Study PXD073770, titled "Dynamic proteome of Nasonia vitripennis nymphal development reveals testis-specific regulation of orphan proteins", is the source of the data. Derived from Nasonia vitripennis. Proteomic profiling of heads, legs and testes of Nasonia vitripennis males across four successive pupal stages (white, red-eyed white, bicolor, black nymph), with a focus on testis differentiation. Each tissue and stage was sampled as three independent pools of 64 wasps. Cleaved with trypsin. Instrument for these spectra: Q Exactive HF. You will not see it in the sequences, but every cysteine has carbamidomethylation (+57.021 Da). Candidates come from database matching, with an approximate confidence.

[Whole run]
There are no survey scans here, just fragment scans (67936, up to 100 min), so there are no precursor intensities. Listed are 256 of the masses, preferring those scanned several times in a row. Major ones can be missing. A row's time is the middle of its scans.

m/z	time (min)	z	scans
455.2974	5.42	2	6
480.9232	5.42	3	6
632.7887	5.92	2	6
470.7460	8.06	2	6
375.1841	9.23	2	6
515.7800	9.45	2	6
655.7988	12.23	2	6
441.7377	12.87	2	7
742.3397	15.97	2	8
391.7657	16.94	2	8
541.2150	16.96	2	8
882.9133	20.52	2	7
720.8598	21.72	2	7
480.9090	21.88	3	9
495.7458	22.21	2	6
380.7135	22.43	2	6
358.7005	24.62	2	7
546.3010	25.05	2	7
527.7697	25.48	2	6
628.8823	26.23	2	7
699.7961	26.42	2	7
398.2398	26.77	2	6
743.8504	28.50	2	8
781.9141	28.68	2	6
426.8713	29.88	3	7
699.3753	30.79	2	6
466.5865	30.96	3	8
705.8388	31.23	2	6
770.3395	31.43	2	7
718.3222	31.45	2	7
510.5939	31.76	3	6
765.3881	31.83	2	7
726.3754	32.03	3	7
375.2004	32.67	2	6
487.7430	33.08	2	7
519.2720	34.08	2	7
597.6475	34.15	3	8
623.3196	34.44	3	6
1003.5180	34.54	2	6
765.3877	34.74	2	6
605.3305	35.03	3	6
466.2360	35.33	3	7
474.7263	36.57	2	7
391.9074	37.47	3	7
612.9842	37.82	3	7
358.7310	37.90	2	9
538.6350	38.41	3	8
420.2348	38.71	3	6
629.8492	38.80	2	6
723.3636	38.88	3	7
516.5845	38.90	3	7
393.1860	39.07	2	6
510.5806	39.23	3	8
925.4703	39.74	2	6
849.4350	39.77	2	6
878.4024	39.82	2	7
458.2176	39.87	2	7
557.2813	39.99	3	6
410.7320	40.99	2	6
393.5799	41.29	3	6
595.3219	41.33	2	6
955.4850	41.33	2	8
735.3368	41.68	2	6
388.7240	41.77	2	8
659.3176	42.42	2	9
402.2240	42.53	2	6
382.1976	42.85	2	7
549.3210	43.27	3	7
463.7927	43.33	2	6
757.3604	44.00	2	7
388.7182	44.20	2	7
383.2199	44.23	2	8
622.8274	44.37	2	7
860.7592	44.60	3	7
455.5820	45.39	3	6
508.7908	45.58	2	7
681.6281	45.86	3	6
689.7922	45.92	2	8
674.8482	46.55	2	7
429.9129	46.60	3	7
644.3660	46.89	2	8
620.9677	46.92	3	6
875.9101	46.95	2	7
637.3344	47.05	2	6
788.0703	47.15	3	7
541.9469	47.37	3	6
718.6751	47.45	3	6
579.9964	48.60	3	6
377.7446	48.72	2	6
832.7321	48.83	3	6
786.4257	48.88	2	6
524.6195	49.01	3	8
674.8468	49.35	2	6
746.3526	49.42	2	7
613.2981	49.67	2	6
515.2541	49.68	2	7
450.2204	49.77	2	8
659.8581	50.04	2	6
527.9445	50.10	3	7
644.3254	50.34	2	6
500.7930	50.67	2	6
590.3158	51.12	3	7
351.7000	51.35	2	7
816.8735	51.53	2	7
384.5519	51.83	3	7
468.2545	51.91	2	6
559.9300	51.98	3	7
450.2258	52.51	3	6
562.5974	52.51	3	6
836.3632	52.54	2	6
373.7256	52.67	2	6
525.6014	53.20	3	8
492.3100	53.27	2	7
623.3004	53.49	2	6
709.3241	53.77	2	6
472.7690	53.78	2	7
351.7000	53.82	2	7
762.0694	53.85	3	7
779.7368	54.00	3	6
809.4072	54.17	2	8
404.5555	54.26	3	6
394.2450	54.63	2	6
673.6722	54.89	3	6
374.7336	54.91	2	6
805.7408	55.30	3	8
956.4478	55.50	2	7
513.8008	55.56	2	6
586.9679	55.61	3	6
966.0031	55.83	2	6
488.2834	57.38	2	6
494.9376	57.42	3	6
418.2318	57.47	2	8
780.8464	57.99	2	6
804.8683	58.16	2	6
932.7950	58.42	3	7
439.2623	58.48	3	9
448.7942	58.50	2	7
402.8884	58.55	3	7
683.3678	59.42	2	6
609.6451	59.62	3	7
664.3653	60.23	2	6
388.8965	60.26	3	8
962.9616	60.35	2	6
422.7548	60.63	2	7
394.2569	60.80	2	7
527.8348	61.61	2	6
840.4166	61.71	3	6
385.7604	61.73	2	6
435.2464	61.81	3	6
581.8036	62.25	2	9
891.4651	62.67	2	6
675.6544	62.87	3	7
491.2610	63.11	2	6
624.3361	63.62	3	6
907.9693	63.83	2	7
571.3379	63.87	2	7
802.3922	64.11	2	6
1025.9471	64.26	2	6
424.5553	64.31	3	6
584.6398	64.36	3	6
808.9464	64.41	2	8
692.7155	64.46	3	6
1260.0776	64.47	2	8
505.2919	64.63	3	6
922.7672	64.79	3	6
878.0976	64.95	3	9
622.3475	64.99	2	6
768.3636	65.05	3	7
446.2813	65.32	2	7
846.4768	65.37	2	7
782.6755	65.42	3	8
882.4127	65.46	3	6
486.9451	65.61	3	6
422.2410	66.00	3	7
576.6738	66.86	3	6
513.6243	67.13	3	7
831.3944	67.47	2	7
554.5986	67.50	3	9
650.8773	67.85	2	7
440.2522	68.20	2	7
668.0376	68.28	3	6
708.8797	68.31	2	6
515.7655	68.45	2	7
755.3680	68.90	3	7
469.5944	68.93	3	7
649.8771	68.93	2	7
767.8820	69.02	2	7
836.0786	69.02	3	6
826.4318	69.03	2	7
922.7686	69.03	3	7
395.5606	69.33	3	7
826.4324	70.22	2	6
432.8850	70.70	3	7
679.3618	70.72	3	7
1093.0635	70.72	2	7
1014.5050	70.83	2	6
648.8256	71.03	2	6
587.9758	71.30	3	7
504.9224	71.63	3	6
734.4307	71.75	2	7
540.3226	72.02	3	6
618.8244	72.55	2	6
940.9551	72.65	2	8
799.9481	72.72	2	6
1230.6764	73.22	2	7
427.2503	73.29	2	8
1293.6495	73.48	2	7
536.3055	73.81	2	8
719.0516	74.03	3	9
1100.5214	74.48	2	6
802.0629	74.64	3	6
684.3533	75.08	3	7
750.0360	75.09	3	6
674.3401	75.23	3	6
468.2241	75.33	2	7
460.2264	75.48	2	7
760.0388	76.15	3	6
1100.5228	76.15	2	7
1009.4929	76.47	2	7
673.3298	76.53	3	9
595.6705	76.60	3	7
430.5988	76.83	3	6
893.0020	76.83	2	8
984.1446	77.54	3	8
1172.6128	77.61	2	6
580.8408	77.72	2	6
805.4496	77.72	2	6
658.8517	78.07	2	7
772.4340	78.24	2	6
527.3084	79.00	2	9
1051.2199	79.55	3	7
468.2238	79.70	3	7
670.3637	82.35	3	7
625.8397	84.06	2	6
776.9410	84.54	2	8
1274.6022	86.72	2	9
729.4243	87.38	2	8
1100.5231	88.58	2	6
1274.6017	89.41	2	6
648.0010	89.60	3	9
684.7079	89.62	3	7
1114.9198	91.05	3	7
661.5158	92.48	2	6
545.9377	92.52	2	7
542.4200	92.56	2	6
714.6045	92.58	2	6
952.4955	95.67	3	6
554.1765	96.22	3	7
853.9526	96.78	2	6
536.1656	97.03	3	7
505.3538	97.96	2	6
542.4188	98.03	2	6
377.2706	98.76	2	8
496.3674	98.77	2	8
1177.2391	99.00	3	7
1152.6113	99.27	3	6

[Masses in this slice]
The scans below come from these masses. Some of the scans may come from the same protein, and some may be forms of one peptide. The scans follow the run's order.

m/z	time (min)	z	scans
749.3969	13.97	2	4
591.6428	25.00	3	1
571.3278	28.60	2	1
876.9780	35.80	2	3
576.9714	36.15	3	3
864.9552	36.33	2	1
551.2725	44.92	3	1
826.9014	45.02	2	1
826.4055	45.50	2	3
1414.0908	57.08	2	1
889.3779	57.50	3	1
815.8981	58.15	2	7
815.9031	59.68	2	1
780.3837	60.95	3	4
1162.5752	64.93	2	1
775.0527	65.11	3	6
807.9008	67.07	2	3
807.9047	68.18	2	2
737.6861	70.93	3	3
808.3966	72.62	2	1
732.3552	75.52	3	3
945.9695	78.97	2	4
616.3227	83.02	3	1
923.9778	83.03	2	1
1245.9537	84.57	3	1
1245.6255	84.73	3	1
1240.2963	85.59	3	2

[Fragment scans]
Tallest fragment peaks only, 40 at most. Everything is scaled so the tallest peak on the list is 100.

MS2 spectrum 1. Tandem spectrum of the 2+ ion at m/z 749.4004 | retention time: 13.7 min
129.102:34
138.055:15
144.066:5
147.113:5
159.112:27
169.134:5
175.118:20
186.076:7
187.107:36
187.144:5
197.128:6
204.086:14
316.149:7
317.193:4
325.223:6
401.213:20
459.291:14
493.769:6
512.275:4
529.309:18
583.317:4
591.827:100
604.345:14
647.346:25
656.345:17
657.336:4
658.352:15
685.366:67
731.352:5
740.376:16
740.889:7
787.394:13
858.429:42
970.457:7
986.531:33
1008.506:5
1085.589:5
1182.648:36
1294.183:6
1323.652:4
ID: SVEPVKAEEKPER (0.99)
Protein: Uncharacterized protein (A0A7M7IMA8)
Ions assigned:
| m/z | ion |
|---|---|
| 159.112 | a2 |
| 169.134 | PV-CO internal |
| 175.118 | y1 |
| 187.107 | b2 |
| 197.128 | PV internal |
| 316.149 | b3 |
| 325.223 | PVK internal |
| 401.213 | y3 |
| 493.769 | y8^2 |
| 512.275 | b5 |
| 529.309 | y4 |
| 583.317 | y10-NH3^2 |
| 591.827 | y10^2 |
| 647.346 | y11-H2O^2 |
| 656.345 | y11^2 |
| 658.352 | y5 |
| 740.889 | prec-NH3^2 |
| 787.394 | y6 |
| 858.429 | y7 |
| 986.531 | y8 |
| 1085.589 | y9 |
| 1182.648 | y10 |

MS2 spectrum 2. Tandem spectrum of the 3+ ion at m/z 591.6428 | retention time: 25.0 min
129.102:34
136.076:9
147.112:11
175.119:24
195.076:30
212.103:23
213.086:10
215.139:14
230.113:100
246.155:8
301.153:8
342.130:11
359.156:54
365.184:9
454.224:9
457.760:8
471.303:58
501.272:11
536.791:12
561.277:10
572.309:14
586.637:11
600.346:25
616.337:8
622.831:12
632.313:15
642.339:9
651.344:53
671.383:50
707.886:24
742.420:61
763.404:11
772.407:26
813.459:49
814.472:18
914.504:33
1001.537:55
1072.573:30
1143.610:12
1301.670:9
ID: TQEIGTAASTAAAEPAKR (0.99)
Protein: Uncharacterized protein (A0A7M7IMA8)
Ions assigned:
| m/z | ion |
|---|---|
| 175.119 | y1 |
| 212.103 | b2-H2O |
| 213.086 | b2-NH3 |
| 230.113 | b2 |
| 301.153 | GTAA internal |
| 342.130 | b3-NH3 |
| 359.156 | b3 |
| 454.224 | b4-H2O |
| 457.760 | y9^2 |
| 471.303 | y4 |
| 501.272 | y10^2 |
| 536.791 | y11^2 |
| 572.309 | y12^2 |
| 600.346 | y5 |
| 622.831 | y13^2 |
| 642.339 | y14-H2O^2 |
| 651.344 | y14^2 |
| 671.383 | y6 |
| 707.886 | y15^2 |
| 742.420 | y7 |
| 763.404 | y16-H2O^2 |
| 772.407 | y16^2 |
| 813.459 | y8 |
| 914.504 | y9 |
| 1001.537 | y10 |
| 1072.573 | y11 |
| 1143.610 | y12 |
| 1301.670 | y14 |

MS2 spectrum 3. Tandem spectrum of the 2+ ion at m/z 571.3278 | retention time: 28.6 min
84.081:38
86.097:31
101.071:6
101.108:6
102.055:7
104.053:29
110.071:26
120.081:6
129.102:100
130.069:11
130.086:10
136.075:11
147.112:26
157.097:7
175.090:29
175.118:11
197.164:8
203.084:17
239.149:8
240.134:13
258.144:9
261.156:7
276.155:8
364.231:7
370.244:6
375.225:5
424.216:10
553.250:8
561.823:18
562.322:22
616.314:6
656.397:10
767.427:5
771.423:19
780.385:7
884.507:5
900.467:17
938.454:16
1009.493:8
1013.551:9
ID: KIDEPIAVEK (0.99)
Protein: Uncharacterized protein (A0A7M7IMA8)
Ions assigned:
| m/z | ion |
|---|---|
| 84.081 | imm(K-NH3) |
| 86.097 | imm(L/I) |
| 101.108 | a1 |
| 102.055 | imm(E) |
| 129.102 | y1-H2O |
| 130.086 | y1-NH3 |
| 147.112 | y1 |
| 258.144 | y2-H2O |
| 276.155 | y2 |
| 375.225 | y3 |
| 562.322 | prec-H2O^2 |
| 656.397 | y6 |
| 767.427 | b7 |
| 900.467 | y8 |
| 1013.551 | y9 |

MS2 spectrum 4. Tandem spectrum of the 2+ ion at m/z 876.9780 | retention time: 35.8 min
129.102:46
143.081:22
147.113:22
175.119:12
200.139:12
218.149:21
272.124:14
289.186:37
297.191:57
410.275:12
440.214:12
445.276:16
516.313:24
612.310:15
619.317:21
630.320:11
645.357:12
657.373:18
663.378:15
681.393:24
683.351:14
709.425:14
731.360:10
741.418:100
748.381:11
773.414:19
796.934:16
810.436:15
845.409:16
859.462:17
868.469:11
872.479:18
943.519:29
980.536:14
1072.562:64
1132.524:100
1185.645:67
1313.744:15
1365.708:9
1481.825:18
ID: AAEPAKIEAVQEAGVAAK (0.99)
Protein: Uncharacterized protein (A0A7M7IMA8)
Ions assigned:
| m/z | ion |
|---|---|
| 129.102 | y1-H2O |
| 143.081 | b2 |
| 147.113 | y1 |
| 200.139 | y2-H2O |
| 218.149 | y2 |
| 272.124 | b3 |
| 289.186 | y3 |
| 297.191 | PAK internal |
| 410.275 | PAKI internal |
| 440.214 | b5 |
| 445.276 | y5 |
| 516.313 | y6 |
| 645.357 | y7 |
| 657.373 | y13^2 |
| 663.378 | b7-H2O |
| 681.393 | b7 |
| 683.351 | b14^2 |
| 741.418 | y15^2 |
| 773.414 | y8 |
| 796.934 | y16-H2O^2 |
| 810.436 | b8 |
| 868.469 | prec-NH3^2 |
| 872.479 | y9 |
| 943.519 | y10 |
| 980.536 | b10 |
| 1072.562 | y11 |
| 1185.645 | y12 |
| 1313.744 | y13 |
| 1365.708 | b14 |
| 1481.825 | y15 |

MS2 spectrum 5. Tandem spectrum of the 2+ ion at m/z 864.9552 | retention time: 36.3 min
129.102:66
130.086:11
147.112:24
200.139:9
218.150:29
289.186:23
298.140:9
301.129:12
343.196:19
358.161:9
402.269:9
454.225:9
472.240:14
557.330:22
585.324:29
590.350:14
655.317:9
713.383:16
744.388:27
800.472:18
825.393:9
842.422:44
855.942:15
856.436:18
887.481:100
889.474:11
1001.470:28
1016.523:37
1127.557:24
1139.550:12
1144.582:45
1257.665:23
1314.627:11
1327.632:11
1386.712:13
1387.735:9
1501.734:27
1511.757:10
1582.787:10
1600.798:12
ID: KVDEIQEPAESTLAAK (0.99)
Protein: Uncharacterized protein (A0A7M7IMA8)
Ions assigned:
| m/z | ion |
|---|---|
| 129.102 | y1-H2O |
| 130.086 | y1-NH3 |
| 147.112 | y1 |
| 200.139 | y2-H2O |
| 218.150 | y2 |
| 289.186 | y3 |
| 298.140 | EPA internal |
| 343.196 | b3 |
| 358.161 | DEI internal |
| 402.269 | y4 |
| 454.225 | b4-H2O |
| 472.240 | b4 |
| 557.330 | a5 |
| 585.324 | b5 |
| 590.350 | y6 |
| 655.317 | b12-H2O^2 |
| 713.383 | b6 |
| 825.393 | b7-NH3 |
| 842.422 | b7 |
| 855.942 | prec-H2O^2 |
| 856.436 | prec-NH3^2 |
| 887.481 | y9 |
| 1016.523 | y10 |
| 1127.557 | y11-NH3 |
| 1139.550 | b10 |
| 1144.582 | y11 |
| 1257.665 | y12 |
| 1327.632 | b12 |
| 1386.712 | y13 |
| 1501.734 | y14 |
| 1511.757 | b14 |
| 1582.787 | b15 |
| 1600.798 | y15 |

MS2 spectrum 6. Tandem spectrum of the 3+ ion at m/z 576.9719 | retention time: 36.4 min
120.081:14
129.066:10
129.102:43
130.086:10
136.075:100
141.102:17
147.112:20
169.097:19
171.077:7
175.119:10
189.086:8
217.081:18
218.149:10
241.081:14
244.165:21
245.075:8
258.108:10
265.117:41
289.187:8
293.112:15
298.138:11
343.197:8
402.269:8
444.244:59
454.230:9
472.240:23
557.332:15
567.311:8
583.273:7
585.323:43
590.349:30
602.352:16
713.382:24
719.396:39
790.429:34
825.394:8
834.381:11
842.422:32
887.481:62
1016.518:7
The same neutral mass as scan 5, in a different charge state and at about the same time. Shared peaks include scan 5's b7, y1, y2, y3, y4, y6, y9 and y10.
ID: KVDEIQEPAESTLAAK (0.99)
Protein: Uncharacterized protein (A0A7M7IMA8)
Ions assigned:
| m/z | ion |
|---|---|
| 129.102 | y1-H2O |
| 130.086 | y1-NH3 |
| 141.102 | PA-CO internal |
| 147.112 | y1 |
| 169.097 | PA internal |
| 171.077 | ST-H2O internal |
| 189.086 | ST internal |
| 217.081 | ES internal |
| 218.149 | y2 |
| 245.075 | DE internal |
| 258.108 | QE internal |
| 289.187 | y3 |
| 298.138 | EPA internal |
| 343.197 | b3 |
| 402.269 | y4 |
| 444.244 | y9^2 |
| 454.230 | b4-H2O |
| 472.240 | b4 |
| 557.332 | a5 |
| 567.311 | b5-H2O |
| 585.323 | b5 |
| 590.349 | y6 |
| 713.382 | b6 |
| 719.396 | y7 |
| 790.429 | y8 |
| 825.394 | b7-NH3 |
| 842.422 | b7 |
| 887.481 | y9 |
| 1016.518 | y10 |

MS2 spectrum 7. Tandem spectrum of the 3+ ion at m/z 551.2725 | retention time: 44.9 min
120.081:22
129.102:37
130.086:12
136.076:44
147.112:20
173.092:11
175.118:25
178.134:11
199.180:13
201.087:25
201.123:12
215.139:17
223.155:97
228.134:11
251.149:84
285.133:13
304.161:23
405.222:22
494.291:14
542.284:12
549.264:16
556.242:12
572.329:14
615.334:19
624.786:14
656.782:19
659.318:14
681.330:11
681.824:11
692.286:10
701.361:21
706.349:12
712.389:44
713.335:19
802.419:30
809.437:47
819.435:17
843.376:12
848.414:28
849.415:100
ID: KEQYYMPPPELEK (0.90)
Protein: Sodium/potassium-transporting ATPase subunit beta-2 (100120521, A0A7M7G561)
Ions assigned:
| m/z | ion |
|---|---|
| 129.102 | y1-H2O |
| 130.086 | y1-NH3 |
| 136.076 | imm(Y) |
| 147.112 | y1 |
| 405.222 | y7^2 |
| 549.264 | b4 |
| 615.334 | y5 |
| 712.389 | y6 |
| 809.437 | y7 |

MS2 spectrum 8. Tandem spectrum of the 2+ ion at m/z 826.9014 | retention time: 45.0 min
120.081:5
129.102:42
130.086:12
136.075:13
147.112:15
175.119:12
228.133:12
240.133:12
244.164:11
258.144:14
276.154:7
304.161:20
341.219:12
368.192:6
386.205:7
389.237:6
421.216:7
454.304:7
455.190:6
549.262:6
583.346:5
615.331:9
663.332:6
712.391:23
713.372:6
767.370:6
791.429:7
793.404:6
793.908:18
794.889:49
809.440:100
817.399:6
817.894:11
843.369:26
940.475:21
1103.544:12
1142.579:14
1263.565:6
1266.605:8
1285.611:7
ID: KEQYYMPPPELEK with an M+1 precursor (0.99)
Protein: Sodium/potassium-transporting ATPase subunit beta-2 (100120521, A0A7M7G561)
Ions assigned:
| m/z | ion |
|---|---|
| 129.102 | y1-H2O |
| 130.086 | y1-NH3 |
| 136.075 | imm(Y) |
| 147.112 | y1 |
| 240.133 | b2-H2O |
| 258.144 | b2 |
| 276.154 | y2 |
| 368.192 | b3-H2O |
| 386.205 | b3 |
| 389.237 | y3 |
| 455.190 | QYY internal |
| 549.262 | b4 |
| 615.331 | y5 |
| 663.332 | PPPELE internal |
| 712.391 | y6 |
| 791.429 | y7-H2O |
| 809.440 | y7 |
| 817.399 | prec-H2O^2 |
| 817.894 | prec-NH3^2 |
| 843.369 | b6 |
| 940.475 | y8 |
| 1103.544 | y9 |
| 1263.565 | b10 |
| 1266.605 | y10 |

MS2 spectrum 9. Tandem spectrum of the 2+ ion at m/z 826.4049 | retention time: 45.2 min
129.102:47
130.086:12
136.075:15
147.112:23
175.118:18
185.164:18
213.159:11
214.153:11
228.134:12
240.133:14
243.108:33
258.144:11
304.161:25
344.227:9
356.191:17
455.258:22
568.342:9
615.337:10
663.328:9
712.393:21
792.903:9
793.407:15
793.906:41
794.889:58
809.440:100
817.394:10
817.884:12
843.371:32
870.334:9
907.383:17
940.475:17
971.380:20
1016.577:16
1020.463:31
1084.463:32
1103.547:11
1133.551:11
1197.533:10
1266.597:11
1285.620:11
Same neutral mass as scan 7, at another charge and at about the same time. The peaks in common include that scan's y1, y5, y6 and y7.
ID: KEQYYMPPPELEK (0.99)
Protein: Sodium/potassium-transporting ATPase subunit beta-2 (100120521, A0A7M7G561)
Ions assigned:
| m/z | ion |
|---|---|
| 129.102 | y1-H2O |
| 130.086 | y1-NH3 |
| 136.075 | imm(Y) |
| 147.112 | y1 |
| 240.133 | b2-H2O |
| 258.144 | b2 |
| 615.337 | y5 |
| 712.393 | y6 |
| 809.440 | y7 |
| 817.394 | prec-H2O^2 |
| 817.884 | prec-NH3^2 |
| 843.371 | b6 |
| 940.475 | y8 |
| 1020.463 | b8-NH3 |
| 1103.547 | y9 |
| 1266.597 | y10 |
Looks chimeric with: VINQILTEM(+15.99)DGM(+15.99)GAK (2+, m/z 826.41): b2 213.159, b4 455.258, b5 568.342, y8 870.334, y9 971.380, y10 1084.463

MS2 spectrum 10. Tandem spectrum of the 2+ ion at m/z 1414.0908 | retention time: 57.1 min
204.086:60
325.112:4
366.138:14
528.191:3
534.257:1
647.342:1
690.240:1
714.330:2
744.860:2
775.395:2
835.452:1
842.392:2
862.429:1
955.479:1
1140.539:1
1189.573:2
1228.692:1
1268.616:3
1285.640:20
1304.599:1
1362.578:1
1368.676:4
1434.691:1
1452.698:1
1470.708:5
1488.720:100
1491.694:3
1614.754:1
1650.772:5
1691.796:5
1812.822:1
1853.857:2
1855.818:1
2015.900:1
ID: ALDSFLQSYN(+1540.53)K with an M+1 precursor (0.90)
Protein: Sodium/potassium-transporting ATPase subunit beta-2 (100120521, A0A7M7G561)
Ions assigned:
| m/z | ion |
|---|---|
| 204.086 | HexNAc |
| 366.138 | HexHexNAc |
| 528.191 | Hex2HexNAc |
| 534.257 | b5 |
| 647.342 | b6 |
| 744.860 | Y1^2 |
| 775.395 | b7 |
| 862.429 | b8 |
| 1285.640 | Y0 |
| 1488.720 | Y1 |
| 1691.796 | Y2 |
| 1853.857 | Y3 |
| 2015.900 | Y4 |

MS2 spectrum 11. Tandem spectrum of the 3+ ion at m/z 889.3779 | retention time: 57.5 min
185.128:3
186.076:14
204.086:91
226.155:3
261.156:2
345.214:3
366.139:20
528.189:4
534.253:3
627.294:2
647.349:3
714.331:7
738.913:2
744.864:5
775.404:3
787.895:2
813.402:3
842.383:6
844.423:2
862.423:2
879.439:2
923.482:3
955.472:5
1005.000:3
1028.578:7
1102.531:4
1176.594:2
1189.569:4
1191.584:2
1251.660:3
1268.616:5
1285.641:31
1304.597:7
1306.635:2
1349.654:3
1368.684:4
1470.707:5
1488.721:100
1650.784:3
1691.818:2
ID: ALDSFLQSYN(+1378.48)K with an M+2 precursor (0.90)
Protein: Sodium/potassium-transporting ATPase subunit beta-2 (100120521, A0A7M7G561)
Ions assigned:
| m/z | ion |
|---|---|
| 185.128 | b2 |
| 186.076 | HexNAc-H2O |
| 204.086 | HexNAc |
| 261.156 | y2 |
| 366.139 | HexHexNAc |
| 528.189 | Hex2HexNAc |
| 534.253 | b5 |
| 647.349 | b6 |
| 744.864 | Y1^2 |
| 775.404 | b7 |
| 844.423 | b8-H2O |
| 862.423 | b8 |
| 1285.641 | Y0 |
| 1488.721 | Y1 |
| 1691.818 | Y2 |

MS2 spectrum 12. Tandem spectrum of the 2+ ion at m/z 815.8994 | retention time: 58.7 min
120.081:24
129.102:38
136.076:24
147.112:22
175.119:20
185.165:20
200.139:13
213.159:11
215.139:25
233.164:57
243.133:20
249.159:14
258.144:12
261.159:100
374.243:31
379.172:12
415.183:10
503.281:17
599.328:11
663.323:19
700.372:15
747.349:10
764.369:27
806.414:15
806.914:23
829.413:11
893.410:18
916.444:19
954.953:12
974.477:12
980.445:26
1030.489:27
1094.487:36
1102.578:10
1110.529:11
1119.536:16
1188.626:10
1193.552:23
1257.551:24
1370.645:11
ID: LFLYNSETGQVM(+15.99)GR (0.99)
Protein: Sodium/potassium-transporting ATPase subunit beta-2 (100120521, A0A7M7G561)
Ions assigned:
| m/z | ion |
|---|---|
| 120.081 | imm(F) |
| 136.076 | imm(Y) |
| 175.119 | y1 |
| 233.164 | a2 |
| 261.159 | b2 |
| 374.243 | b3 |
| 379.172 | y3 |
| 599.328 | y6-CH4SO |
| 663.323 | y6 |
| 700.372 | y7-CH4SO |
| 747.349 | y7-NH3 |
| 764.369 | y7 |
| 829.413 | y8-CH4SO |
| 893.410 | y8 |
| 916.444 | y9-CH4SO |
| 980.445 | y9 |
| 1030.489 | y10-CH4SO |
| 1094.487 | y10 |
| 1193.552 | y11-CH4SO |
| 1257.551 | y11 |
| 1370.645 | y12 |

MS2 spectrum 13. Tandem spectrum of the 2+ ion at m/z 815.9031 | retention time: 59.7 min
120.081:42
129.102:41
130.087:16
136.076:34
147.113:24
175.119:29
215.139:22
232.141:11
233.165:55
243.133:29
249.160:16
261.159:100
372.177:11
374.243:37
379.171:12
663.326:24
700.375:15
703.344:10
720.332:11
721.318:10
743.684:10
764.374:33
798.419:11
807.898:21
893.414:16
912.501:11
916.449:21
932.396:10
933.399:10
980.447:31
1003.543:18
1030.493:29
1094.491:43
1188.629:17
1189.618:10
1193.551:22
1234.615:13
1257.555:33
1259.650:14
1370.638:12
Same precursor as scan 12. The peaks in common include scan 12's y1, y6, y7, y8, y9, y10, y11 and y12.
ID: LFLYNSETGQVM(+15.99)GR (0.90)
Protein: Sodium/potassium-transporting ATPase subunit beta-2 (100120521, A0A7M7G561)
Ions assigned:
| m/z | ion |
|---|---|
| 120.081 | imm(F) |
| 136.076 | imm(Y) |
| 175.119 | y1 |
| 232.141 | y2 |
| 233.165 | a2 |
| 261.159 | b2 |
| 374.243 | b3 |
| 663.326 | y6 |
| 700.375 | y7-CH4SO |
| 764.374 | y7 |
| 893.414 | y8 |
| 916.449 | y9-CH4SO |
| 980.447 | y9 |
| 1030.493 | y10-CH4SO |
| 1094.491 | y10 |
| 1193.551 | y11-CH4SO |
| 1234.615 | b11-H2O |
| 1257.555 | y11 |
| 1370.638 | y12 |

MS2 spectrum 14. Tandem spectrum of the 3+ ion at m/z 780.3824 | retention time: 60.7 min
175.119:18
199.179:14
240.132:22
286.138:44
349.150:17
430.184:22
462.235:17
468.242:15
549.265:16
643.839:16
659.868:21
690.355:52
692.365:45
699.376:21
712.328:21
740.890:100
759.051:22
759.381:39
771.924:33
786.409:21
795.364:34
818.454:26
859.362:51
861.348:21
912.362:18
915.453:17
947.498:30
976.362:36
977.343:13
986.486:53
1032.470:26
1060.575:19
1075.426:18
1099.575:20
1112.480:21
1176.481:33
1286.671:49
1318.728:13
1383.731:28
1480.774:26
ID: KEQYYM(+15.99)PPPELEKWESIR (0.99)
Protein: Sodium/potassium-transporting ATPase subunit beta-2 (100120521, A0A7M7G561)
Ions assigned:
| m/z | ion |
|---|---|
| 175.119 | y1 |
| 240.132 | b2-H2O |
| 430.184 | b6^2 |
| 549.265 | b4 |
| 643.839 | y10^2 |
| 690.355 | y5 |
| 692.365 | y11^2 |
| 712.328 | b5 |
| 740.890 | y12^2 |
| 759.051 | prec-CH4SO^3 |
| 759.381 | prec-CH4SO^3 M+1 |
| 795.364 | b6-CH4SO |
| 818.454 | y6 |
| 859.362 | b6 |
| 947.498 | y7 |
| 1060.575 | y8 |
| 1286.671 | y10 |
| 1383.731 | y11 |
| 1480.774 | y12 |

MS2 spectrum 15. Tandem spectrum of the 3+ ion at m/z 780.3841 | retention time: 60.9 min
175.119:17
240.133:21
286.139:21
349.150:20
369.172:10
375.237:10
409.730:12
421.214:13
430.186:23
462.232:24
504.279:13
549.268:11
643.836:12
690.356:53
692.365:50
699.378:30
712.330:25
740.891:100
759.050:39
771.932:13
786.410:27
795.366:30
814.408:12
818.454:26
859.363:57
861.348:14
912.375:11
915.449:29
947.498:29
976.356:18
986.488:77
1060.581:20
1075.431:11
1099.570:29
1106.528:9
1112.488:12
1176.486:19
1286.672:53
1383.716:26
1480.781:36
The same precursor as scan 14 and at about the same time. The peaks in common include scan 14's y7, y8, y10, y10^2, y11, y11^2, y12 and y12^2.
ID: KEQYYM(+15.99)PPPELEKWESIR (0.99)
Protein: Sodium/potassium-transporting ATPase subunit beta-2 (100120521, A0A7M7G561)
Ions assigned:
| m/z | ion |
|---|---|
| 175.119 | y1 |
| 240.133 | b2-H2O |
| 369.172 | b3-NH3 |
| 375.237 | y3 |
| 409.730 | y6^2 |
| 430.186 | b6^2 |
| 504.279 | y4 |
| 549.268 | b4 |
| 643.836 | y10^2 |
| 690.356 | y5 |
| 692.365 | y11^2 |
| 712.330 | b5 |
| 740.891 | y12^2 |
| 759.050 | prec-CH4SO^3 |
| 795.366 | b6-CH4SO |
| 814.408 | y13^2 |
| 818.454 | y6 |
| 859.363 | b6 |
| 947.498 | y7 |
| 1060.581 | y8 |
| 1286.672 | y10 |
| 1383.716 | y11 |
| 1480.781 | y12 |

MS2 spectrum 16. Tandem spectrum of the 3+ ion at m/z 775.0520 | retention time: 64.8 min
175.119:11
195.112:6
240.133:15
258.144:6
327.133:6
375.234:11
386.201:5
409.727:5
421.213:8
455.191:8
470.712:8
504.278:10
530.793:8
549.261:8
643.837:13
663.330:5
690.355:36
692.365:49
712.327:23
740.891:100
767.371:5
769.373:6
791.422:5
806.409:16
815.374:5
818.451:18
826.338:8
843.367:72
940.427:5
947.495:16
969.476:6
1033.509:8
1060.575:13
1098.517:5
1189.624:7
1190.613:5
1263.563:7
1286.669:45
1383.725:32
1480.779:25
Compared with scan 14, the neutral mass is about 15.99 Da lighter. The peaks in common include scan 14's y7, y8, y10, y10^2, y11, y11^2, y12 and y12^2. Moved by the same mass: that scan's b6 to 843.367.
ID: KEQYYMPPPELEKWESIR (0.99)
Protein: Sodium/potassium-transporting ATPase subunit beta-2 (100120521, A0A7M7G561)
Ions assigned:
| m/z | ion |
|---|---|
| 175.119 | y1 |
| 195.112 | PP internal |
| 240.133 | b2-H2O |
| 258.144 | b2 |
| 327.133 | YY internal |
| 375.234 | y3 |
| 386.201 | b3 |
| 409.727 | y6^2 |
| 455.191 | QYY internal |
| 470.712 | b7^2 |
| 504.278 | y4 |
| 530.793 | y8^2 |
| 549.261 | b4 |
| 643.837 | y10^2 |
| 663.330 | PPPELE internal |
| 690.355 | y5 |
| 692.365 | y11^2 |
| 712.327 | b5 |
| 740.891 | y12^2 |
| 769.373 | prec-NH3^3 |
| 806.409 | y13^2 |
| 815.374 | a6 |
| 818.451 | y6 |
| 826.338 | b6-NH3 |
| 843.367 | b6 |
| 940.427 | b7 |
| 947.495 | y7 |
| 969.476 | y15^2 |
| 1033.509 | y16^2 |
| 1060.575 | y8 |
| 1189.624 | y9 |
| 1263.563 | b10 |
| 1286.669 | y10 |
| 1383.725 | y11 |
| 1480.779 | y12 |

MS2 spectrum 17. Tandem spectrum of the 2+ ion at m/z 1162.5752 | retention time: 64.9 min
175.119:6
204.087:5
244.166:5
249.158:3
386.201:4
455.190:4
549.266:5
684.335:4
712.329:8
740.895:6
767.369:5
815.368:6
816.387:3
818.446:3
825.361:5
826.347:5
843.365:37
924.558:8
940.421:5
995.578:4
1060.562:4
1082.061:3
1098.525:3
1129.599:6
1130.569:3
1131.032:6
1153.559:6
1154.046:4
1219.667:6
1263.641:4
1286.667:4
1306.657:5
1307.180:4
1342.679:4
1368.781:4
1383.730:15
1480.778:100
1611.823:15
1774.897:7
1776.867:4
ID: KEQYYMPPPELEKWESIR with an M+1 precursor (0.99)
Protein: Sodium/potassium-transporting ATPase subunit beta-2 (100120521, A0A7M7G561)
Ions assigned:
| m/z | ion |
|---|---|
| 175.119 | y1 |
| 386.201 | b3 |
| 455.190 | QYY internal |
| 549.266 | b4 |
| 684.335 | a5 |
| 712.329 | b5 |
| 740.895 | y12^2 |
| 818.446 | y6 |
| 825.361 | b6-H2O |
| 826.347 | b6-NH3 |
| 843.365 | b6 |
| 940.421 | b7 |
| 1060.562 | y8 |
| 1153.559 | prec-NH3^2 |
| 1286.667 | y10 |
| 1383.730 | y11 |
| 1480.778 | y12 |
| 1611.823 | y13 |
| 1774.897 | y14 |

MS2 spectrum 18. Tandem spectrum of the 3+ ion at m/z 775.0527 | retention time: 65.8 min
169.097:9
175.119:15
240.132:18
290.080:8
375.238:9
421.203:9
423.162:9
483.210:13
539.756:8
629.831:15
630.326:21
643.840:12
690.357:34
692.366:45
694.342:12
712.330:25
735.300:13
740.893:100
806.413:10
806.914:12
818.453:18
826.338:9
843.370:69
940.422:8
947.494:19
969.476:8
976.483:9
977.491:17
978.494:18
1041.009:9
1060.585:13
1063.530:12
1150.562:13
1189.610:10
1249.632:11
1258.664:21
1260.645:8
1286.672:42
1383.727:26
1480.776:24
The same precursor as scan 16. Shared peaks include that scan's y10, y10^2, y11, y11^2, y12, y12^2, y13^2 and y15^2.
ID: KEQYYMPPPELEKWESIR (0.99)
Protein: Sodium/potassium-transporting ATPase subunit beta-2 (100120521, A0A7M7G561)
Ions assigned:
| m/z | ion |
|---|---|
| 175.119 | y1 |
| 240.132 | b2-H2O |
| 375.238 | y3 |
| 643.840 | y10^2 |
| 690.357 | y5 |
| 692.366 | y11^2 |
| 712.330 | b5 |
| 740.893 | y12^2 |
| 806.413 | y13^2 |
| 806.914 | y13^2 M+1 |
| 818.453 | y6 |
| 826.338 | b6-NH3 |
| 843.370 | b6 |
| 940.422 | b7 |
| 947.494 | y7 |
| 969.476 | y15^2 |
| 1060.585 | y8 |
| 1189.610 | y9 |
| 1286.672 | y10 |
| 1383.727 | y11 |
| 1480.776 | y12 |

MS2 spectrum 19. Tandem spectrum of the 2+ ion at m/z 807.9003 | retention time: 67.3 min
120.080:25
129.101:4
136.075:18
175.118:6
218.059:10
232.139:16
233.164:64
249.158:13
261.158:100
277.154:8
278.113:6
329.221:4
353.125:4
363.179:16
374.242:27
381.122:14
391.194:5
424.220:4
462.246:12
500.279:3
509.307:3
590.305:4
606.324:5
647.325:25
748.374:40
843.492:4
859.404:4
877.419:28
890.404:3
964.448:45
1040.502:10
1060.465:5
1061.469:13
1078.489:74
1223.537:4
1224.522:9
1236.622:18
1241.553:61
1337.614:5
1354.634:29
Compared with scan 12, the neutral mass is about 16.00 Da lighter. Shared peaks include that scan's b2, b3 and y1. Moved by the same mass: scan 12's y3 to 363.179, y6 to 647.325, y7 to 748.374, y8 to 877.419, y9 to 964.448.
ID: LFLYNSETGQVMGR (0.99)
Protein: Sodium/potassium-transporting ATPase subunit beta-2 (100120521, A0A7M7G561)
Ions assigned:
| m/z | ion |
|---|---|
| 120.080 | imm(F) |
| 136.075 | imm(Y) |
| 175.118 | y1 |
| 232.139 | y2 |
| 233.164 | a2 |
| 249.158 | LY-CO internal |
| 261.158 | b2 |
| 277.154 | LY internal |
| 278.113 | YN internal |
| 363.179 | y3 |
| 374.242 | b3 |
| 391.194 | LYN internal |
| 424.220 | FLY internal |
| 462.246 | y4 |
| 590.305 | y5 |
| 647.325 | y6 |
| 748.374 | y7 |
| 859.404 | y8-H2O |
| 877.419 | y8 |
| 964.448 | y9 |
| 1061.469 | y10-NH3 |
| 1078.489 | y10 |
| 1223.537 | y11-H2O |
| 1224.522 | y11-NH3 |
| 1241.553 | y11 |
| 1337.614 | y12-NH3 |
| 1354.634 | y12 |
Looks chimeric with: CGYPVYAAEQMISK (2+, m/z 808.87): b2 218.059, b3 381.122, y5 606.324, y9 1040.502, y11 1236.622

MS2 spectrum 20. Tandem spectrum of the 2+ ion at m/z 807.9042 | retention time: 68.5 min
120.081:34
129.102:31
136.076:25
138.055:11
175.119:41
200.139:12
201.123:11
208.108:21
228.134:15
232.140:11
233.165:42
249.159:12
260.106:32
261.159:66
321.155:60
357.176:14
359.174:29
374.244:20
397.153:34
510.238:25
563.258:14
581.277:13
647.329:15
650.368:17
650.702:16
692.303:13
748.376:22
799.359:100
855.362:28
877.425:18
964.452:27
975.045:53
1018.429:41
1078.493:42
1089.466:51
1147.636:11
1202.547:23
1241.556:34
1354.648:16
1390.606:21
Same precursor as scan 19. Recurring here: scan 19's y2, y6, y7, y8, y9, y10, y11 and y12.
ID: LFLYNSETGQVMGR (0.99)
Protein: Sodium/potassium-transporting ATPase subunit beta-2 (100120521, A0A7M7G561)
Ions assigned:
| m/z | ion |
|---|---|
| 120.081 | imm(F) |
| 136.076 | imm(Y) |
| 175.119 | y1 |
| 232.140 | y2 |
| 233.165 | a2 |
| 261.159 | b2 |
| 359.174 | QVM internal |
| 374.244 | b3 |
| 647.329 | y6 |
| 748.376 | y7 |
| 877.425 | y8 |
| 964.452 | y9 |
| 1078.493 | y10 |
| 1241.556 | y11 |
| 1354.648 | y12 |

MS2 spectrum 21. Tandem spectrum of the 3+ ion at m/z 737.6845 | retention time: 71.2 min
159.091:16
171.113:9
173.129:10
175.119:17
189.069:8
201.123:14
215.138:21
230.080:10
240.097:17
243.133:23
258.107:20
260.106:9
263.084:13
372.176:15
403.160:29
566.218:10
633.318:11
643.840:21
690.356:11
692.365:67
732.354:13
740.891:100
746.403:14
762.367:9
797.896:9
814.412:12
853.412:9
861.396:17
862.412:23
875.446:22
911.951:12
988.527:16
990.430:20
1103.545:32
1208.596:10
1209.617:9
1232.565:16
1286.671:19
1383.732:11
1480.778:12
ID: unknown

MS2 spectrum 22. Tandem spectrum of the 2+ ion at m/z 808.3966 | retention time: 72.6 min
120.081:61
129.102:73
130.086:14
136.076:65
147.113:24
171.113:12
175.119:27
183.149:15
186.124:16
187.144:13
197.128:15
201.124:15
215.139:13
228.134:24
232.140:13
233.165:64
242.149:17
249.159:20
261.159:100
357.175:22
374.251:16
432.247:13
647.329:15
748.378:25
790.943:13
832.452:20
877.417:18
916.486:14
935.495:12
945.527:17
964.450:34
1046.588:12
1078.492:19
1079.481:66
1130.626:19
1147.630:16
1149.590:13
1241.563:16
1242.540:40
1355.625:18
Against scan 20, the neutral mass is about 0.98 Da heavier. The peaks in common include scan 20's b2, y1, y2, y6, y7, y8 and y9. Shifted by that mass: scan 20's y10 to 1079.481, y11 to 1242.540, y12 to 1355.625.
ID: LFLYN(+0.98)SETGQVMGR (0.98)
Protein: Sodium/potassium-transporting ATPase subunit beta-2 (100120521, A0A7M7G561)
Ions assigned:
| m/z | ion |
|---|---|
| 120.081 | imm(F) |
| 136.076 | imm(Y) |
| 175.119 | y1 |
| 228.134 | QV internal |
| 232.140 | y2 |
| 233.165 | a2 |
| 261.159 | b2 |
| 647.329 | y6 |
| 748.378 | y7 |
| 877.417 | y8 |
| 964.450 | y9 |
| 1079.481 | y10 |
| 1242.540 | y11 |
| 1355.625 | y12 |

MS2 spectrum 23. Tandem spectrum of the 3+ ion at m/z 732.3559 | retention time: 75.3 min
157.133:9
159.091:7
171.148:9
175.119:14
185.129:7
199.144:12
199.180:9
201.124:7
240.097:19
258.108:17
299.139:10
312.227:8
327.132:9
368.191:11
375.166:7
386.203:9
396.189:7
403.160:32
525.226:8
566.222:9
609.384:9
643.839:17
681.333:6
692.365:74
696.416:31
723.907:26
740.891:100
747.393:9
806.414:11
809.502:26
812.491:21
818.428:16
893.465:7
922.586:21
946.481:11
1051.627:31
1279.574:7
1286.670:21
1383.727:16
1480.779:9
Compared with scan 16, this peptide measures about 128.09 Da lighter. Shared peaks include that scan's y1, y10, y10^2, y11, y11^2, y12, y12^2 and y13^2. Shifted by that mass: that scan's b3 to 258.108 (b2 here).
ID: EQYYMPPPELEKWESIR (0.90)
Protein: Sodium/potassium-transporting ATPase subunit beta-2 (100120521, A0A7M7G561)
Ions assigned:
| m/z | ion |
|---|---|
| 159.091 | imm(W) |
| 175.119 | y1 |
| 201.124 | SI internal |
| 240.097 | b2-H2O |
| 258.108 | b2 |
| 299.139 | YY-CO internal |
| 327.132 | YY internal |
| 403.160 | b3-H2O |
| 566.222 | b4-H2O |
| 643.839 | y10^2 |
| 692.365 | y11^2 |
| 740.891 | y12^2 |
| 806.414 | y13^2 |
| 1286.670 | y10 |
| 1383.727 | y11 |
| 1480.779 | y12 |

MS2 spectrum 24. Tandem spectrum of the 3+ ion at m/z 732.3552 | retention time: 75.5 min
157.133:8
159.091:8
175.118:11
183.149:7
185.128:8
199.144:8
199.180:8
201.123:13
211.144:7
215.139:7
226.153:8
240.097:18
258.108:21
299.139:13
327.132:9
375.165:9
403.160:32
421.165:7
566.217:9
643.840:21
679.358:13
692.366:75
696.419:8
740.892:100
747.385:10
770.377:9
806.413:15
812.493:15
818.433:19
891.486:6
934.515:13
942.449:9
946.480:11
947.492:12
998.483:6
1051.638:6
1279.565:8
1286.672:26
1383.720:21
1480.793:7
Same precursor as scan 23 and at about the same time. The peaks in common include scan 23's b2, y1, y10, y10^2, y11, y11^2, y12^2 and y13^2.
ID: EQYYMPPPELEKWESIR (0.99)
Protein: Sodium/potassium-transporting ATPase subunit beta-2 (100120521, A0A7M7G561)
Ions assigned:
| m/z | ion |
|---|---|
| 159.091 | imm(W) |
| 175.118 | y1 |
| 201.123 | SI internal |
| 240.097 | b2-H2O |
| 258.108 | b2 |
| 299.139 | YY-CO internal |
| 327.132 | YY internal |
| 403.160 | b3-H2O |
| 643.840 | y10^2 |
| 692.366 | y11^2 |
| 740.892 | y12^2 |
| 806.413 | y13^2 |
| 947.492 | y7 |
| 1286.672 | y10 |
| 1383.720 | y11 |

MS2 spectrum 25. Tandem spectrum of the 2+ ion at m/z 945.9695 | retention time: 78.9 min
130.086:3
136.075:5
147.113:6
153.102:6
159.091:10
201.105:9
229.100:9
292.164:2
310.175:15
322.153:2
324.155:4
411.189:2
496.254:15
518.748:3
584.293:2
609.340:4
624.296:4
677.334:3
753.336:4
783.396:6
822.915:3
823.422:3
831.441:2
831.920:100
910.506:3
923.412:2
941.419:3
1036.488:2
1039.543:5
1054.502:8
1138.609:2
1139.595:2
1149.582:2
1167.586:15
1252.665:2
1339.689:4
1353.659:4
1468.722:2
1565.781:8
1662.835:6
ID: PMPPESNVESTLIWYK (0.99)
Protein: Sodium/potassium-transporting ATPase subunit beta-2 (100120521, A0A7M7G561)
Ions assigned:
| m/z | ion |
|---|---|
| 130.086 | y1-NH3 |
| 136.075 | imm(Y) |
| 147.113 | y1 |
| 159.091 | imm(W) |
| 201.105 | a2 |
| 229.100 | b2 |
| 292.164 | y2-H2O |
| 310.175 | y2 |
| 324.155 | PPE internal |
| 411.189 | PPES internal |
| 496.254 | y3 |
| 609.340 | y4 |
| 624.296 | PPESNV internal |
| 783.396 | y13^2 |
| 822.915 | y14-H2O^2 |
| 823.422 | y14-H2O^2 M+1 |
| 831.920 | y14^2 |
| 910.506 | y7 |
| 1039.543 | y8 |
| 1138.609 | y9 |
| 1252.665 | y10 |
| 1339.689 | y11 |
| 1468.722 | y12 |
| 1565.781 | y13 |
| 1662.835 | y14 |

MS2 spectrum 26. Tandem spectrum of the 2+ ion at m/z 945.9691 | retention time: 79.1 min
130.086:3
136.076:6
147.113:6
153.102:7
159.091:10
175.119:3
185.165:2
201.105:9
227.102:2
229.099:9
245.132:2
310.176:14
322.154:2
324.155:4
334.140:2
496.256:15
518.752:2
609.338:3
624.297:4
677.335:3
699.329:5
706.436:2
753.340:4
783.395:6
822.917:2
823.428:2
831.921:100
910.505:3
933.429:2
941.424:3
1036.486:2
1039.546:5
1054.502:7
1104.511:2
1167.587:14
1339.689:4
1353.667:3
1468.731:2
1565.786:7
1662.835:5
Same precursor as scan 25 and at about the same time. Recurring here: that scan's y7, y8, y11, y12, y13, y13^2, y14 and y14^2.
ID: PMPPESNVESTLIWYK (0.99)
Protein: Sodium/potassium-transporting ATPase subunit beta-2 (100120521, A0A7M7G561)
Ions assigned:
| m/z | ion |
|---|---|
| 130.086 | y1-NH3 |
| 136.076 | imm(Y) |
| 147.113 | y1 |
| 159.091 | imm(W) |
| 201.105 | a2 |
| 227.102 | PE internal |
| 229.099 | b2 |
| 310.176 | y2 |
| 324.155 | PPE internal |
| 496.256 | y3 |
| 609.338 | y4 |
| 624.297 | PPESNV internal |
| 783.395 | y13^2 |
| 822.917 | y14-H2O^2 |
| 831.921 | y14^2 |
| 910.505 | y7 |
| 1039.546 | y8 |
| 1339.689 | y11 |
| 1468.731 | y12 |
| 1565.786 | y13 |
| 1662.835 | y14 |

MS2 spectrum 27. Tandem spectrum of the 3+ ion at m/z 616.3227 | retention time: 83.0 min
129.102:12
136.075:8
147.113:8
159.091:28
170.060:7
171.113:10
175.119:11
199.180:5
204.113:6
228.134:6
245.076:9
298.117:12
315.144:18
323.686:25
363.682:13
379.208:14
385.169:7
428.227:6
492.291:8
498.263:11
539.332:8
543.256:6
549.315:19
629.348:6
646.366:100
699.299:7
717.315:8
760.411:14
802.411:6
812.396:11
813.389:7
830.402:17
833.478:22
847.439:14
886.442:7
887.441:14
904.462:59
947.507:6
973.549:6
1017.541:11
ID: WQLDSSLIGSNPGLGFR (0.99)
Protein: Sodium/potassium-transporting ATPase subunit beta-2 (100120521, A0A7M7G561)
Ions assigned:
| m/z | ion |
|---|---|
| 159.091 | imm(W) |
| 171.113 | IG internal |
| 175.119 | y1 |
| 228.134 | GLG internal |
| 298.117 | b2-NH3 |
| 315.144 | b2 |
| 323.686 | y6^2 |
| 379.208 | y3 |
| 428.227 | b3 |
| 492.291 | y4 |
| 543.256 | b4 |
| 549.315 | y5 |
| 646.366 | y6 |
| 717.315 | b6 |
| 760.411 | y7 |
| 802.411 | a7 |
| 812.396 | b7-H2O |
| 830.402 | b7 |
| 847.439 | y8 |
| 886.442 | y9-H2O |
| 887.441 | y9-NH3 |
| 904.462 | y9 |
| 1017.541 | y10 |

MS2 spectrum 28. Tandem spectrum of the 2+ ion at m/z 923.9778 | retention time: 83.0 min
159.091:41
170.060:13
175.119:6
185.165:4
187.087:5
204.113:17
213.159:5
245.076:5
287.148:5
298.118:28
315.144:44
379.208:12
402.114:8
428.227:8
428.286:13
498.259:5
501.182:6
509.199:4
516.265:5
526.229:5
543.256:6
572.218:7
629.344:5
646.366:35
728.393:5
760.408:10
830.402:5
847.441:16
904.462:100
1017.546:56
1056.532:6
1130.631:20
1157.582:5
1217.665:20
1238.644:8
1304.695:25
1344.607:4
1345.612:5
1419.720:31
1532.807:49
The same neutral mass as scan 27, in a different charge state and at about the same time. Shared peaks include scan 27's b7, y1, y3, y6, y7, y8, y9 and y10.
ID: WQLDSSLIGSNPGLGFR (0.99)
Protein: Sodium/potassium-transporting ATPase subunit beta-2 (100120521, A0A7M7G561)
Ions assigned:
| m/z | ion |
|---|---|
| 159.091 | imm(W) |
| 175.119 | y1 |
| 287.148 | a2 |
| 298.118 | b2-NH3 |
| 315.144 | b2 |
| 379.208 | y3 |
| 428.227 | b3 |
| 526.229 | b4-NH3 |
| 543.256 | b4 |
| 629.344 | y6-NH3 |
| 646.366 | y6 |
| 760.408 | y7 |
| 830.402 | b7 |
| 847.441 | y8 |
| 904.462 | y9 |
| 1017.546 | y10 |
| 1130.631 | y11 |
| 1217.665 | y12 |
| 1304.695 | y13 |
| 1419.720 | y14 |
| 1532.807 | y15 |

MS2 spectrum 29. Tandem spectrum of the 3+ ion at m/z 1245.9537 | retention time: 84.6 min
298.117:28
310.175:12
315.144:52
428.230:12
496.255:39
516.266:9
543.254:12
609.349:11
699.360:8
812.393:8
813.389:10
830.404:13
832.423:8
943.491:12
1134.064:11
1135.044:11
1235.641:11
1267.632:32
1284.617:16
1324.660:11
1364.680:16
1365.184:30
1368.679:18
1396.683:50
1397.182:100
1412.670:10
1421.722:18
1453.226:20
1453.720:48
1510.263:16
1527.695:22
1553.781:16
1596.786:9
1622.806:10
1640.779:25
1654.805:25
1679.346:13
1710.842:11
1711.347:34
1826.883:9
Against scan 25, this peptide measures about 1844.91 Da heavier. Shared peaks include scan 25's y2, y3 and y4.
ID: WQLDSSLIGSN(+0.98)PGLGFRPM(+15.99)PPESNVESTLIWYK (0.85)
Protein: Sodium/potassium-transporting ATPase subunit beta-2 (100120521, A0A7M7G561)
Ions assigned:
| m/z | ion |
|---|---|
| 298.117 | b2-NH3 |
| 310.175 | y2 |
| 315.144 | b2 |
| 428.230 | b3 |
| 496.255 | y3 |
| 543.254 | b4 |
| 609.349 | y4 |
| 812.393 | b7-H2O |
| 813.389 | b7-NH3 |
| 830.404 | b7 |
| 943.491 | b8 |
| 1134.064 | y19^2 |
| 1235.641 | y10-NH3 |
| 1267.632 | y22^2 |
| 1365.184 | y25-CH4SO^2 |
| 1368.679 | y24^2 |
| 1397.182 | y25^2 |
| 1421.722 | y26-CH4SO^2 |
| 1453.720 | y26^2 |
| 1510.263 | y27^2 |
| 1553.781 | y28^2 |
| 1622.806 | y30-CH4SO^2 |
| 1654.805 | y30^2 |
| 1679.346 | y31-CH4SO^2 |
| 1711.347 | y31^2 |

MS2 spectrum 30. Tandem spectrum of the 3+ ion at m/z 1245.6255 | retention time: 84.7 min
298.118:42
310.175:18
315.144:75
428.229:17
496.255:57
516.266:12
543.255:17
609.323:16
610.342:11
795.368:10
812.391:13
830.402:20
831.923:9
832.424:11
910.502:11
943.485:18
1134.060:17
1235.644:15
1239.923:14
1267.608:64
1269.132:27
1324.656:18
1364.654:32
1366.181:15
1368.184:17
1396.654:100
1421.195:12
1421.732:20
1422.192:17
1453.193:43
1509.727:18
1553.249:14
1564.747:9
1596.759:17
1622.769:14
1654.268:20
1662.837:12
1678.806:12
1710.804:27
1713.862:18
Compared with scan 29, this peptide measures about 0.98 Da lighter. Recurring here: scan 29's b2, b3, b4, b7, b8, y2 and y3. Shifted by that mass, divided by the ion's charge: that scan's y24^2 to 1368.184.
ID: WQLDSSLIGSNPGLGFRPM(+15.99)PPESNVESTLIWYK (0.90)
Protein: Sodium/potassium-transporting ATPase subunit beta-2 (100120521, A0A7M7G561)
Ions assigned:
| m/z | ion |
|---|---|
| 298.118 | b2-NH3 |
| 310.175 | y2 |
| 315.144 | b2 |
| 428.229 | b3 |
| 496.255 | y3 |
| 543.255 | b4 |
| 812.391 | b7-H2O |
| 830.402 | b7 |
| 831.923 | y14^2 |
| 832.424 | y14^2 M+1 |
| 910.502 | y7 |
| 943.485 | b8 |
| 1134.060 | b21^2 |
| 1324.656 | y23^2 |
| 1368.184 | y24^2 |
| 1662.837 | y14 |

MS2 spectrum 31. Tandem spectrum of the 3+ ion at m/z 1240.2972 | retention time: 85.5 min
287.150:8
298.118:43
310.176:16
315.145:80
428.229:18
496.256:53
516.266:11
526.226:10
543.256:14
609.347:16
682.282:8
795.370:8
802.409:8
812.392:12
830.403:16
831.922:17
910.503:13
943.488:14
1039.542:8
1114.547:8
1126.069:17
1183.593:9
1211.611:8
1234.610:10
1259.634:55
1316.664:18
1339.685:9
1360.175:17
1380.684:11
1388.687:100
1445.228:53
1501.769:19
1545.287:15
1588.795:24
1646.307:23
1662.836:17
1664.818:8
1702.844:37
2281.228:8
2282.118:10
Against scan 30, the neutral mass is about 15.98 Da lighter. Shared peaks include scan 30's b4, b7, b8, y2, y3, y7, y14 and y14^2. Moved by the same mass, divided by the ion's charge: that scan's b21^2 to 1126.069, y23^2 to 1316.664, y24^2 to 1360.175.
ID: WQLDSSLIGSNPGLGFRPMPPESNVESTLIWYK (0.90)
Protein: Sodium/potassium-transporting ATPase subunit beta-2 (100120521, A0A7M7G561)
Ions assigned:
| m/z | ion |
|---|---|
| 287.150 | a2 |
| 298.118 | b2-NH3 |
| 310.176 | y2 |
| 315.145 | b2 |
| 428.229 | b3 |
| 496.256 | y3 |
| 526.226 | b4-NH3 |
| 543.256 | b4 |
| 802.409 | a7 |
| 812.392 | b7-H2O |
| 830.403 | b7 |
| 831.922 | y14^2 |
| 910.503 | y7 |
| 943.488 | b8 |
| 1039.542 | y8 |
| 1126.069 | b21^2 |
| 1234.610 | prec-NH3^3 |
| 1259.634 | y22^2 |
| 1316.664 | y23^2 |
| 1339.685 | y11 |
| 1360.175 | y24^2 |
| 1388.687 | y25^2 |
| 1445.228 | y26^2 |
| 1501.769 | y27^2 |
| 1545.287 | y28^2 |
| 1588.795 | y29^2 |
| 1646.307 | y30^2 |
| 1662.836 | y14 |
| 1702.844 | y31^2 |

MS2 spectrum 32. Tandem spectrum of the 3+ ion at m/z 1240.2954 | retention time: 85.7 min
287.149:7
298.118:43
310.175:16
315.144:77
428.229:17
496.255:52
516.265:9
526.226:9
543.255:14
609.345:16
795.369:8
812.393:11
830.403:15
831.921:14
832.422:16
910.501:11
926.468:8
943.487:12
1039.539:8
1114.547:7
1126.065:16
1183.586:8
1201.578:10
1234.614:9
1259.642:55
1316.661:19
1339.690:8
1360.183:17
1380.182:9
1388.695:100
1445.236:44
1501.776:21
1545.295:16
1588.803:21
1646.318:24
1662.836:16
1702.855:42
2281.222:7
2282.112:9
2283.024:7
The same precursor as scan 31 and at about the same time. Recurring here: scan 31's y24^2, y25^2, y26^2, y27^2, y28^2, y29^2, y30^2 and y31^2.
ID: WQLDSSLIGSNPGLGFRPMPPESNVESTLIWYK (0.99)
Protein: Sodium/potassium-transporting ATPase subunit beta-2 (100120521, A0A7M7G561)
Ions assigned:
| m/z | ion |
|---|---|
| 287.149 | a2 |
| 298.118 | b2-NH3 |
| 310.175 | y2 |
| 315.144 | b2 |
| 428.229 | b3 |
| 496.255 | y3 |
| 526.226 | b4-NH3 |
| 543.255 | b4 |
| 812.393 | b7-H2O |
| 830.403 | b7 |
| 831.921 | y14^2 |
| 832.422 | y14^2 M+1 |
| 910.501 | y7 |
| 926.468 | b8-NH3 |
| 943.487 | b8 |
| 1039.539 | y8 |
| 1126.065 | b21^2 |
| 1201.578 | b11 |
| 1234.614 | prec-NH3^3 |
| 1259.642 | y22^2 |
| 1316.661 | y23^2 |
| 1339.690 | y11 |
| 1360.183 | y24^2 |
| 1380.182 | y25-NH3^2 |
| 1388.695 | y25^2 |
| 1445.236 | y26^2 |
| 1501.776 | y27^2 |
| 1545.295 | y28^2 |
| 1588.803 | y29^2 |
| 1646.318 | y30^2 |
| 1662.836 | y14 |
| 1702.855 | y31^2 |

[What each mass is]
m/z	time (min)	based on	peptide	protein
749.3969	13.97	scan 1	SVEPVKAEEKPER	Uncharacterized protein (A0A7M7IMA8)
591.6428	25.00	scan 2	TQEIGTAASTAAAEPAKR	Uncharacterized protein (A0A7M7IMA8)
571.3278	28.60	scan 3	KIDEPIAVEK	Uncharacterized protein (A0A7M7IMA8)
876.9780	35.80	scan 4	AAEPAKIEAVQEAGVAAK	Uncharacterized protein (A0A7M7IMA8)
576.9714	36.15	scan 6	KVDEIQEPAESTLAAK	Uncharacterized protein (A0A7M7IMA8)
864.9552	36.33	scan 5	KVDEIQEPAESTLAAK	Uncharacterized protein (A0A7M7IMA8)
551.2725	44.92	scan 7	KEQYYMPPPELEK	Sodium/potassium-transporting ATPase subunit beta-2 (A0A7M7G561)
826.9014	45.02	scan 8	KEQYYMPPPELEK with an M+1 precursor	Sodium/potassium-transporting ATPase subunit beta-2 (A0A7M7G561)
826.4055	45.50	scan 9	KEQYYMPPPELEK	Sodium/potassium-transporting ATPase subunit beta-2 (A0A7M7G561)
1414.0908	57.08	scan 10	ALDSFLQSYN(+1540.53)K with an M+1 precursor	Sodium/potassium-transporting ATPase subunit beta-2 (A0A7M7G561)
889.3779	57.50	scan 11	ALDSFLQSYN(+1378.48)K with an M+2 precursor	Sodium/potassium-transporting ATPase subunit beta-2 (A0A7M7G561)
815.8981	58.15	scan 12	LFLYNSETGQVM(+15.99)GR	Sodium/potassium-transporting ATPase subunit beta-2 (A0A7M7G561)
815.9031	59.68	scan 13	LFLYNSETGQVM(+15.99)GR	Sodium/potassium-transporting ATPase subunit beta-2 (A0A7M7G561)
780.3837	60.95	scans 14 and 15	KEQYYM(+15.99)PPPELEKWESIR	Sodium/potassium-transporting ATPase subunit beta-2 (A0A7M7G561)
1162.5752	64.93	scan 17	KEQYYMPPPELEKWESIR with an M+1 precursor	Sodium/potassium-transporting ATPase subunit beta-2 (A0A7M7G561)
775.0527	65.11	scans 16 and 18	KEQYYMPPPELEKWESIR	Sodium/potassium-transporting ATPase subunit beta-2 (A0A7M7G561)
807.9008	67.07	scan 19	LFLYNSETGQVMGR	Sodium/potassium-transporting ATPase subunit beta-2 (A0A7M7G561)
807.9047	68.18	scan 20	LFLYNSETGQVMGR	Sodium/potassium-transporting ATPase subunit beta-2 (A0A7M7G561)
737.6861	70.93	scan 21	not assigned	-
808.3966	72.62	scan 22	LFLYN(+0.98)SETGQVMGR	Sodium/potassium-transporting ATPase subunit beta-2 (A0A7M7G561)
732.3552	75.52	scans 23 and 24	EQYYMPPPELEKWESIR	Sodium/potassium-transporting ATPase subunit beta-2 (A0A7M7G561)
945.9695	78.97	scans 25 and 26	PMPPESNVESTLIWYK	Sodium/potassium-transporting ATPase subunit beta-2 (A0A7M7G561)
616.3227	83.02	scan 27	WQLDSSLIGSNPGLGFR	Sodium/potassium-transporting ATPase subunit beta-2 (A0A7M7G561)
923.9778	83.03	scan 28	WQLDSSLIGSNPGLGFR	Sodium/potassium-transporting ATPase subunit beta-2 (A0A7M7G561)
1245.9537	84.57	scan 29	WQLDSSLIGSN(+0.98)PGLGFRPM(+15.99)PPESNVESTLIWYK	Sodium/potassium-transporting ATPase subunit beta-2 (A0A7M7G561)
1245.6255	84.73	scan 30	WQLDSSLIGSNPGLGFRPM(+15.99)PPESNVESTLIWYK	Sodium/potassium-transporting ATPase subunit beta-2 (A0A7M7G561)
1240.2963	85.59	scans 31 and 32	WQLDSSLIGSNPGLGFRPMPPESNVESTLIWYK	Sodium/potassium-transporting ATPase subunit beta-2 (A0A7M7G561)

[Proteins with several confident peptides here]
- Scans 1, 2, 3, 4, 5 and 6: 5 peptides of Uncharacterized protein (A0A7M7IMA8). These scans cover residues 146-161, 190-199, 201-213, 301-318 and 329-346 of its 524 residues.
- Scans 7, 8, 9, 10, 11, 12, 13, 14, 15, 16, 17, 18, 19, 20, 22, 23, 24, 25, 26, 27, 28, 29, 30, 31 and 32: 8 peptides of Sodium/potassium-transporting ATPase subunit beta-2 (100120521, A0A7M7G561). These scans cover residues 5-36, 77-109 and 122-132 of its 313 residues.